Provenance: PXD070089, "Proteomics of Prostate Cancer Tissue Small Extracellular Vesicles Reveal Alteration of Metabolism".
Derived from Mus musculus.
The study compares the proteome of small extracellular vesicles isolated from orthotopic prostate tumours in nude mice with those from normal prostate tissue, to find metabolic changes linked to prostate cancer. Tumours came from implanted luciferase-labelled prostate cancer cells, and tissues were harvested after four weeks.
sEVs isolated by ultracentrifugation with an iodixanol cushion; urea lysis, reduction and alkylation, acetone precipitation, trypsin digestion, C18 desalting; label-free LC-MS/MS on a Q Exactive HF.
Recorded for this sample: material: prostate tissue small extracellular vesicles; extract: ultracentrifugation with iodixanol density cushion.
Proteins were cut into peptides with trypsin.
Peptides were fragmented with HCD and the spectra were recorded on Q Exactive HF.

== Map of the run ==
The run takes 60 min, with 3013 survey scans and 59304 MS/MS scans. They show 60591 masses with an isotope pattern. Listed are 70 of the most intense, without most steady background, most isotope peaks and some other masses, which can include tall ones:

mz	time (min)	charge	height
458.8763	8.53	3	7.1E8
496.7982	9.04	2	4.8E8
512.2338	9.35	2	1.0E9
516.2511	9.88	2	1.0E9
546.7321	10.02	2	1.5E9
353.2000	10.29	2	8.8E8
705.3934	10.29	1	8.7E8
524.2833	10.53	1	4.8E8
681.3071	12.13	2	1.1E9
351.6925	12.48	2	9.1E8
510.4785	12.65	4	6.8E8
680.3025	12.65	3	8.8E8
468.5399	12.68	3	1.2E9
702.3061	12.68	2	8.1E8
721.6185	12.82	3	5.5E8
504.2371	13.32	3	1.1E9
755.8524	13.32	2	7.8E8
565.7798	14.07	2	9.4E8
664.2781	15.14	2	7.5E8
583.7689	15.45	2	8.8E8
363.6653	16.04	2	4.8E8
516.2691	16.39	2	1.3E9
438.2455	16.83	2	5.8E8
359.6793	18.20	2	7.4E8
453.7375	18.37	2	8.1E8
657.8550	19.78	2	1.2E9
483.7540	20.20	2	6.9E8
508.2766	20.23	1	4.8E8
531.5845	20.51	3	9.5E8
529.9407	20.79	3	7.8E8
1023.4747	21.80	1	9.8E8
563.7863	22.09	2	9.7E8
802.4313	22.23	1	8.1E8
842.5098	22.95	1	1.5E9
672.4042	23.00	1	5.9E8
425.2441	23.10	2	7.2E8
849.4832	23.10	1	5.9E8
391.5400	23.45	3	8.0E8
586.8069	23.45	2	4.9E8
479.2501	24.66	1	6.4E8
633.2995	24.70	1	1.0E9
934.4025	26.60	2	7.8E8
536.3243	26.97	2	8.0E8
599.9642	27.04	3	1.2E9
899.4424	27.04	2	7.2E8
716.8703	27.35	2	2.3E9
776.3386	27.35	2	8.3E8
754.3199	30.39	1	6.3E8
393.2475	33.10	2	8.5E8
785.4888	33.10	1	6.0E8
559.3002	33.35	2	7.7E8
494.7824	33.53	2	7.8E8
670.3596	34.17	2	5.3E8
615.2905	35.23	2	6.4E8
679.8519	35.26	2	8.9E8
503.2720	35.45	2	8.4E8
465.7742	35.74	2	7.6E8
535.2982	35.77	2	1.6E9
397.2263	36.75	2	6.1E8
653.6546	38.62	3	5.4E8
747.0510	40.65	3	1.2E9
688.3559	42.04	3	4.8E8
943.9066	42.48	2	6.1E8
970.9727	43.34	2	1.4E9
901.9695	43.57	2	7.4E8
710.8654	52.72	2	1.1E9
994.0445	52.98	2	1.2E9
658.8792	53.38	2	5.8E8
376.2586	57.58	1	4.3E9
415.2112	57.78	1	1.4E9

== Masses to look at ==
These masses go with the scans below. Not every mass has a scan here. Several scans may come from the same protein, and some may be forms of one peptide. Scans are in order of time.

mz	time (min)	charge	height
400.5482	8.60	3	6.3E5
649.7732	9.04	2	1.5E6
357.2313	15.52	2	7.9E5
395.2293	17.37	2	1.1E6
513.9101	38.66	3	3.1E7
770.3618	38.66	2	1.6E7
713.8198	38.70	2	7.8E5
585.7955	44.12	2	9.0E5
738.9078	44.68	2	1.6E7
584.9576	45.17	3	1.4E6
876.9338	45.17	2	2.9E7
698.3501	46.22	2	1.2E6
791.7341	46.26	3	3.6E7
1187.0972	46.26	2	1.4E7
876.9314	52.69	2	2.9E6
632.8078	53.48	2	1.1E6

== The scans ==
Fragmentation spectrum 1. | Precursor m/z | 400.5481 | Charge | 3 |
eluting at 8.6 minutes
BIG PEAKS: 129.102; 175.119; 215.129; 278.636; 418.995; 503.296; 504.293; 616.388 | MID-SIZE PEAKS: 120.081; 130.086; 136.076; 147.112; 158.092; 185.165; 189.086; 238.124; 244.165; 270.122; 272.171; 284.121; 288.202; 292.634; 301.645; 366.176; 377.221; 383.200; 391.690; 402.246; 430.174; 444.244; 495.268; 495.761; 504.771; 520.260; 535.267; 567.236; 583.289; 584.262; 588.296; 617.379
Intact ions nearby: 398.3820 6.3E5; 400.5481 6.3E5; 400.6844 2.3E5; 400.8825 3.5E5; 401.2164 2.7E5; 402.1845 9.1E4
Proposed sequence: KM(ox)GNHLTNLR 99%
From: Ferritin light chain 1 (Ftl1, P29391)
Peak identities:
  175.12 y1
  288.20 y2
  402.25 y3
  503.30 y4
  616.39 y5
  377.22 y6++
  584.26 b5
  292.63 b5++
  158.09 y1-NH3
  430.17 b4-NH3
  520.26 b5-CH4SO
  567.24 b5-NH3
  284.12 b5-NH3++

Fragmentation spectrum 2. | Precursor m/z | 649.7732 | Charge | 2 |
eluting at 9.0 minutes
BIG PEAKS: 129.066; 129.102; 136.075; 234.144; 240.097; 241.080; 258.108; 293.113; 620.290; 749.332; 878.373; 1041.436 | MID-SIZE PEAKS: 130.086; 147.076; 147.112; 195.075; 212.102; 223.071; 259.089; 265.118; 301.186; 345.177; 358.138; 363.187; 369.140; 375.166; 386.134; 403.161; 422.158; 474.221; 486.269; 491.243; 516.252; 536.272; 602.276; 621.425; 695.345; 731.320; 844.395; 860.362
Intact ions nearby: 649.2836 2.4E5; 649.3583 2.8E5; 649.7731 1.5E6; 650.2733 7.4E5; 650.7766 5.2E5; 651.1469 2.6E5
Proposed sequence: EQYEEEQESK 99%
From: Myosin-2 (Myh2, G3UW82)
Peak identities:
  147.11 y1
  234.14 y2
  363.19 y3
  491.24 y4
  620.29 y5
  749.33 y6
  375.17 y6++
  878.37 y7
  1041.44 y8
  258.11 b2
  129.10 y1-H2O
  130.09 y1-NH3
  345.18 y3-H2O
  474.22 y4-NH3
  602.28 y5-H2O
  731.32 y6-H2O
  860.36 y7-H2O
  240.10 b2-H2O
  241.08 b2-NH3
  403.16 b3-H2O
  259.09 internal EE
  265.12 internal YE-CO
  293.11 internal YE
  422.16 internal YEE
  136.08 Y immonium

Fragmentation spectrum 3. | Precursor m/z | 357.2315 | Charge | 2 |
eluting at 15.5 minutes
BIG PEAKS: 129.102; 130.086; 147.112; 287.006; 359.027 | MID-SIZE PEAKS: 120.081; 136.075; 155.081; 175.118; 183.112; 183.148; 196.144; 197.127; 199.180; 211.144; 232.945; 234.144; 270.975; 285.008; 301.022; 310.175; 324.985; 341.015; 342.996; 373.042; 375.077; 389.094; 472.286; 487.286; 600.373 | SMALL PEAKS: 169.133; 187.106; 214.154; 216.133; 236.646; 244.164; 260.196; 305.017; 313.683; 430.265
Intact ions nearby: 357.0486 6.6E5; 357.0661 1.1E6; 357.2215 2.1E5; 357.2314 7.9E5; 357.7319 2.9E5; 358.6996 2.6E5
Proposed sequence: ILGPVSK 98%
From: V-type immunoglobulin domain-containing suppressor of T-cell activation (Vsir, Q9D659)
Peak identities:
  147.11 y1
  234.14 y2
  430.27 y4
  487.29 y5
  600.37 y6
  129.10 y1-H2O
  130.09 y1-NH3
  216.13 y2-H2O
  199.18 a2

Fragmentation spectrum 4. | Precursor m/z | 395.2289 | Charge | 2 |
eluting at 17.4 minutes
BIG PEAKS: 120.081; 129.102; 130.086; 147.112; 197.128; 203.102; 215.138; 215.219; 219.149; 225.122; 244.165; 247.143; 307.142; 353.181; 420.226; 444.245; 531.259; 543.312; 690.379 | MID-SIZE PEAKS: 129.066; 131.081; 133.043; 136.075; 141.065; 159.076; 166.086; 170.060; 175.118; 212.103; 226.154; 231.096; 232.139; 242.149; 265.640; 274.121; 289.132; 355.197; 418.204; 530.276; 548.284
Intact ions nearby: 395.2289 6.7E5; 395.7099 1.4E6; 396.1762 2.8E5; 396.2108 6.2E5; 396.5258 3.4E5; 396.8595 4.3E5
Proposed sequence: VFVAEPK 99%
From: Myosin-2 (Myh2, G3UW82) (or a close relative)
Peak identities:
  147.11 y1
  244.17 y2
  444.25 y4
  543.31 y5
  690.38 y6
  247.14 b2
  129.10 y1-H2O
  130.09 y1-NH3
  226.15 y2-H2O
  355.20 y3-H2O
  219.15 a2
  120.08 F immonium

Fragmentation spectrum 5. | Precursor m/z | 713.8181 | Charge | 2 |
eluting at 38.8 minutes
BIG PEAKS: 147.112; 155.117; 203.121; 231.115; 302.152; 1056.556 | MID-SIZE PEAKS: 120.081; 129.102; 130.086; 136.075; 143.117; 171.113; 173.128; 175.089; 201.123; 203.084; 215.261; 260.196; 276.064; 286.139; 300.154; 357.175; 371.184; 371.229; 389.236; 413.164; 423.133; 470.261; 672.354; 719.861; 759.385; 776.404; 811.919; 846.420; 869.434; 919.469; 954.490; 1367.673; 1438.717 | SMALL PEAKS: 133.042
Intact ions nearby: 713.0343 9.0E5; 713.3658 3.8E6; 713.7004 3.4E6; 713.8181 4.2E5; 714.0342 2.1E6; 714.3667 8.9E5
Proposed sequence: C(cam)DFLESHYLDK 35%
From: Ferritin light chain 1 (Ftl1, P29391), if the peptide is right
Peak identities:
  147.11 y1
  276.06 b2
  423.13 b3
  129.10 y1-H2O
  130.09 y1-NH3
  133.04 a1
  120.08 F immonium
  136.08 Y immonium

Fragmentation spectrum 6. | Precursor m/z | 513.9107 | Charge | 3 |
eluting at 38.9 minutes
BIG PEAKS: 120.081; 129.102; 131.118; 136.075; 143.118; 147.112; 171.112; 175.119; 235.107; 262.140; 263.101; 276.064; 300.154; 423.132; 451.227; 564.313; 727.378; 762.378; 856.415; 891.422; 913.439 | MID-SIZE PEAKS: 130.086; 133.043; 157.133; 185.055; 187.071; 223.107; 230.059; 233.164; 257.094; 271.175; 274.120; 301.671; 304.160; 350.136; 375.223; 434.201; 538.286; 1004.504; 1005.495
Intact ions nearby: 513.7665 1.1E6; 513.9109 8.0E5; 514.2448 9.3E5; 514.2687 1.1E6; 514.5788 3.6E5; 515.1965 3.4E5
Proposed sequence: LC(cam)DFLESHYLDK 99%
From: Ferritin light chain 1 (Ftl1, P29391)
Peak identities:
  147.11 y1
  262.14 y2
  375.22 y3
  538.29 y4
  762.38 y6
  891.42 y7
  1004.50 y8
  274.12 b2
  129.10 y1-H2O
  130.09 y1-NH3
  423.13 internal C(cam)DF
  120.08 F immonium
  133.04 C(cam) immonium
  136.08 Y immonium

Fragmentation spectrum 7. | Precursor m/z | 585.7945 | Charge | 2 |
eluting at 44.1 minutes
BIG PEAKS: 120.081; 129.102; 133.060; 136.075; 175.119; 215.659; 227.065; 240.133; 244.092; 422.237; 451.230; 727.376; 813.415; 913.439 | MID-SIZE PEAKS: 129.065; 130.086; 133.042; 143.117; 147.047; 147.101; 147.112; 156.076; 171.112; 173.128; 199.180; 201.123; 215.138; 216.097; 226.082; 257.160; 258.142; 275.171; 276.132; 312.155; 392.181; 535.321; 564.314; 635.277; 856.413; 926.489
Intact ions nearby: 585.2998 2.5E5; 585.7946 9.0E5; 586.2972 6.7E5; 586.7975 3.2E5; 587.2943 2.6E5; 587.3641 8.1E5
Proposed sequence: GSLGEYLFER 99%
From: Ferritin light chain 1 (Ftl1, P29391)
Peak identities:
  175.12 y1
  451.23 y3
  564.31 y4
  727.38 y5
  856.41 y6
  913.44 y7
  258.14 b3
  240.13 b3-H2O
  120.08 F immonium
  136.08 Y immonium

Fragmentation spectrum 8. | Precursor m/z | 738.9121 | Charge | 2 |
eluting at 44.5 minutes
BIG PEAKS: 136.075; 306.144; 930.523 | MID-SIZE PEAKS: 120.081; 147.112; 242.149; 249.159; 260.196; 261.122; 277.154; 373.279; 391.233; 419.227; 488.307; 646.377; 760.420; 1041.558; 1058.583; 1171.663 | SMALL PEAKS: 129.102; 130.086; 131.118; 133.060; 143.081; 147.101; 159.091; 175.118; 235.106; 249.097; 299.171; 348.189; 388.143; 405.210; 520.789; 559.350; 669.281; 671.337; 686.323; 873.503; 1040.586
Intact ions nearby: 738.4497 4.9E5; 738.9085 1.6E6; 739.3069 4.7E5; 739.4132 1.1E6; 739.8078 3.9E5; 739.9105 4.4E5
Proposed sequence: AAYLQGLNSADLLK 90%
From: Myosin-2 (Myh2, G3UW82)
Peak identities:
  147.11 y1
  260.20 y2
  373.28 y3
  488.31 y4
  646.38 y6
  760.42 y7
  873.50 y8
  930.52 y9
  1058.58 y10
  1171.66 y11
  143.08 b2
  306.14 b3
  419.23 b4
  129.10 y1-H2O
  130.09 y1-NH3
  1041.56 y10-NH3
  520.79 y10-H2O++
  391.23 a4
  235.11 internal AY
  242.15 internal LQ
  249.16 internal YL-CO
  277.15 internal YL
  299.17 internal LQG
  348.19 internal AYL
  388.14 internal NSAD
  405.21 internal YLQ
  136.08 Y immonium

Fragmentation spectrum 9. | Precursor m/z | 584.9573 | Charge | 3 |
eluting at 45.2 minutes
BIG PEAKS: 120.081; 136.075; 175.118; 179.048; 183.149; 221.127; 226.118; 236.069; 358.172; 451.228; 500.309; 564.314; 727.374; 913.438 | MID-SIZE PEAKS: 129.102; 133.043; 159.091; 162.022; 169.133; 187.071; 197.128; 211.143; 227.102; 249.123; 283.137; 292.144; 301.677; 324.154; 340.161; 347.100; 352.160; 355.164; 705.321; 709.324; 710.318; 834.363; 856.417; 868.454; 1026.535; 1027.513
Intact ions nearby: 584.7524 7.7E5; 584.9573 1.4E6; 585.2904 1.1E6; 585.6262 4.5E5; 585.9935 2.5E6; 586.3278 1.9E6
Against scan 7, this peptide measures about 582.28 Da heavier. Shared peaks include scan 7's y1, y3, y4, y5, y6 and y7.
Proposed sequence: QTGAPQGSLGEYLFER 99%
From: Ferritin light chain 1 (Ftl1, P29391)
Peak identities:
  175.12 y1
  451.23 y3
  226.12 y3++
  564.31 y4
  727.37 y5
  856.42 y6
  913.44 y7
  358.17 b4
  340.16 b4-H2O
  709.32 b8-H2O
  187.07 internal GE
  283.14 internal PQG
  120.08 F immonium
  136.08 Y immonium

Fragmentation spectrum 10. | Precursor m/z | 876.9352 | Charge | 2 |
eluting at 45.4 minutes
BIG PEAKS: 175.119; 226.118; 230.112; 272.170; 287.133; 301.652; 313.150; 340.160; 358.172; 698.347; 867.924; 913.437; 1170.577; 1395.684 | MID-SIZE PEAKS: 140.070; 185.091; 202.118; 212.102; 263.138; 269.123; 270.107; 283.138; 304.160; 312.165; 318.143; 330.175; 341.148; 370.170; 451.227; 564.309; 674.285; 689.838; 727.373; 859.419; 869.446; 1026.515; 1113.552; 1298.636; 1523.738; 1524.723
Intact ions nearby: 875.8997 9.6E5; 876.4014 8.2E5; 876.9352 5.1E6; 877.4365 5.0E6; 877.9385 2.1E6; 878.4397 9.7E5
Same neutral mass as scan 9, at another charge and at about the same time. Recurring here: scan 9's b4, y1, y3, y4, y5 and y7.
Proposed sequence: QTGAPQGSLGEYLFER 99%
From: Ferritin light chain 1 (Ftl1, P29391)
Peak identities:
  175.12 y1
  304.16 y2
  451.23 y3
  564.31 y4
  727.37 y5
  913.44 y7
  1026.52 y8
  1113.55 y9
  1170.58 y10
  1298.64 y11
  1395.68 y12
  698.35 y12++
  1523.74 y14
  230.11 b2
  287.13 b3
  358.17 b4
  689.84 y12-NH3++
  212.10 b2-H2O
  269.12 b3-H2O
  270.11 b3-NH3
  340.16 b4-H2O
  341.15 b4-NH3
  202.12 a2
  330.18 a4
  867.92 parent-H2O++
  226.12 internal PQ
  283.14 internal PQG
  370.17 internal PQGS

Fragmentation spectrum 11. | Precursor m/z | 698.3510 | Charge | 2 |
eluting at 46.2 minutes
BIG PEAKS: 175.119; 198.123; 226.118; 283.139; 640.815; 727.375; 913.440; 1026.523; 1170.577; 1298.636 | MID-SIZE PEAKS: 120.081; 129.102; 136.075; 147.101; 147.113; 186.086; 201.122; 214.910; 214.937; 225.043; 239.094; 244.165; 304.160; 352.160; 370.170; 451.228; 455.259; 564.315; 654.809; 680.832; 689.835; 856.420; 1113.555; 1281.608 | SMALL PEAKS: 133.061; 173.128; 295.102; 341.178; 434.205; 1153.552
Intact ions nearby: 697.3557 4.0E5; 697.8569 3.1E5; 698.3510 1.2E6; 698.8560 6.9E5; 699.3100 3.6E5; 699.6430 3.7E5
Relative to scan 7, this peptide measures about 225.11 Da heavier. Shared peaks include scan 7's y1, y3, y4, y5, y6 and y7.
Proposed sequence: PQGSLGEYLFER 99%
From: Ferritin light chain 1 (Ftl1, P29391)
Peak identities:
  175.12 y1
  304.16 y2
  451.23 y3
  564.32 y4
  727.38 y5
  856.42 y6
  913.44 y7
  1026.52 y8
  1113.56 y9
  1170.58 y10
  1298.64 y11
  226.12 b2
  283.14 b3
  370.17 b4
  434.21 y3-NH3
  1153.55 y10-NH3
  1281.61 y11-NH3
  640.82 y11-H2O++
  352.16 b4-H2O
  198.12 a2
  689.84 parent-NH3++
  173.13 internal SL-CO
  186.09 internal QG
  201.12 internal SL
  120.08 F immonium
  136.08 Y immonium

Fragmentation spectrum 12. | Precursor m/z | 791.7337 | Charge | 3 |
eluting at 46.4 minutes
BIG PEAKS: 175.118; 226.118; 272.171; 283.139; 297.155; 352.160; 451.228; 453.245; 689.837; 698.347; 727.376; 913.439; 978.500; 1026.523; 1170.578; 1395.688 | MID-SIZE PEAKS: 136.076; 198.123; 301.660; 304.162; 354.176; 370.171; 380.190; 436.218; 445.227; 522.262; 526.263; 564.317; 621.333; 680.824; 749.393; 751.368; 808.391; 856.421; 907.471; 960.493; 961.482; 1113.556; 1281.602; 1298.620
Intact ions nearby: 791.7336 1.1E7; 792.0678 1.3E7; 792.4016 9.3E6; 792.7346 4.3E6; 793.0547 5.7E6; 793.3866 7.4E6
Compared with scan 10, the neutral mass is about 620.32 Da heavier. Shared peaks include that scan's y4, y5, y7, y8, y9, y10, y12 and y12++. Moved by the same mass: that scan's b4 to 978.50 (b11 here).
Proposed sequence: VAGPQPAQTGAPQGSLGEYLFER 99%
From: Ferritin light chain 1 (Ftl1, P29391)
Peak identities:
  175.12 y1
  304.16 y2
  451.23 y3
  226.12 y3++
  564.32 y4
  727.38 y5
  856.42 y6
  913.44 y7
  1026.52 y8
  1113.56 y9
  1170.58 y10
  1395.69 y12
  698.35 y12++
  453.25 b5
  621.33 b7
  749.39 b8
  978.50 b11
  1281.60 y11-NH3
  689.84 y12-NH3++
  436.22 b5-NH3
  960.49 b11-H2O
  283.14 internal GPQ
  297.16 internal QPA
  354.18 internal AGPQ
  370.17 internal PQGS
  380.19 internal GPQP
  522.26 internal PQPAQ
  526.26 internal PAQTGA
  136.08 Y immonium

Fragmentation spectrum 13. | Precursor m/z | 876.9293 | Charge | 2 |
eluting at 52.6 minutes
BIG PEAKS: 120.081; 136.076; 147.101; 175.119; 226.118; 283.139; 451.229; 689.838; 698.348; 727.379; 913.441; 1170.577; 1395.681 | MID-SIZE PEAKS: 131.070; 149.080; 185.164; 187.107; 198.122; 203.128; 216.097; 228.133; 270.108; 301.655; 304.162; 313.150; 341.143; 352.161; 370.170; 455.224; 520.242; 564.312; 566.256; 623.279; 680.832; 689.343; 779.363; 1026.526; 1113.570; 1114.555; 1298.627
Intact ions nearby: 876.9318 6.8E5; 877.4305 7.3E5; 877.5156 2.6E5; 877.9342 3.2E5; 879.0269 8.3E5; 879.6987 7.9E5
Same neutral mass as scan 9, in a different charge state, but 7 min later. Recurring here: that scan's y1, y3, y4, y5 and y7.
Proposed sequence: QTGAPQGSLGEYLFER 99%
From: Ferritin light chain 1 (Ftl1, P29391)
Peak identities:
  175.12 y1
  304.16 y2
  451.23 y3
  564.31 y4
  727.38 y5
  913.44 y7
  1026.53 y8
  1170.58 y10
  1298.63 y11
  1395.68 y12
  698.35 y12++
  455.22 b5
  689.34 y12-H2O++
  689.84 y12-NH3++
  270.11 b3-NH3
  341.14 b4-NH3
  566.26 b6-NH3
  623.28 b7-NH3
  198.12 internal PQ-CO
  226.12 internal PQ
  283.14 internal PQG
  370.17 internal PQGS
  120.08 F immonium
  136.08 Y immonium

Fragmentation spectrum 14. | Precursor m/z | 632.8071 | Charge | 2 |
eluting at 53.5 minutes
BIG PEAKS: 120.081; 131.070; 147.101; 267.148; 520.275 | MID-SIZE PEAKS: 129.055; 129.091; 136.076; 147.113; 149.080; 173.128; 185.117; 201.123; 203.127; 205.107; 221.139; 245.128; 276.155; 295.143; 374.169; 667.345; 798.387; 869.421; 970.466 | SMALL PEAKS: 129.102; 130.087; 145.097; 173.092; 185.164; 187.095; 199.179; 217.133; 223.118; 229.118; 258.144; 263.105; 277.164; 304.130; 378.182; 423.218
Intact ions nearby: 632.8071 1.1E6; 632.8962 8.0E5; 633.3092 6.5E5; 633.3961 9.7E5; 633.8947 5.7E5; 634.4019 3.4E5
Proposed sequence: FFTAMFPFEK 99%
From: Integrin alpha-M (Itgam, P05555)
Peak identities:
  147.11 y1
  276.16 y2
  423.22 y3
  520.28 y4
  667.35 y5
  798.39 y6
  869.42 y7
  970.47 y8
  295.14 b2
  129.10 y1-H2O
  130.09 y1-NH3
  258.14 y2-H2O
  378.18 b3-H2O
  267.15 a2
  145.10 internal TA-CO
  173.09 internal TA
  217.13 internal FP-CO
  245.13 internal FP
  304.13 internal TAM
  374.17 internal PFE
  120.08 F immonium

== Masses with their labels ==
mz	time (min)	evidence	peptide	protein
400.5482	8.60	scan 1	KM(ox)GNHLTNLR	Ftl1
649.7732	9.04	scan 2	EQYEEEQESK	Myh2
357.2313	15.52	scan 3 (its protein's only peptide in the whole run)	ILGPVSK	Vsir (rests on one peptide)
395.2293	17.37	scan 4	VFVAEPK	Myh2 (or a close relative)
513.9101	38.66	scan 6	LC(cam)DFLESHYLDK	Ftl1
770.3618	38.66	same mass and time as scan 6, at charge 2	LC(cam)DFLESHYLDK	Ftl1
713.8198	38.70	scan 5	C(cam)DFLESHYLDK (only a guess)	Ftl1, if the peptide is right
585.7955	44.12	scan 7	GSLGEYLFER	Ftl1
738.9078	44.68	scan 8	AAYLQGLNSADLLK	Myh2
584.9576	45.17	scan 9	QTGAPQGSLGEYLFER	Ftl1
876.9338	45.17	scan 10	QTGAPQGSLGEYLFER	Ftl1
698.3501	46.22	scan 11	PQGSLGEYLFER	Ftl1
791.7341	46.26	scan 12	VAGPQPAQTGAPQGSLGEYLFER	Ftl1
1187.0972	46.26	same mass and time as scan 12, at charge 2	VAGPQPAQTGAPQGSLGEYLFER	Ftl1
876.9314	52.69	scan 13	QTGAPQGSLGEYLFER	Ftl1
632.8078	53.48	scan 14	FFTAMFPFEK	Itgam

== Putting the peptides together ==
- Scans 1, 6, 7, 9, 10, 11, 12 and 13: 6 peptides of Ferritin light chain 1 (Ftl1, P29391). These scans cover residues 126-137, 144-153 and 155-177 of its 183 residues. Scan 5 may belong here too.
- Scans 2, 4 and 8: 3 peptides of Myosin-2 (Myh2, G3UW82). These scans cover residues 38-44, 387-400 and 1352-1361 of its 1942 residues. 1 of the peptides could also come from a close relative.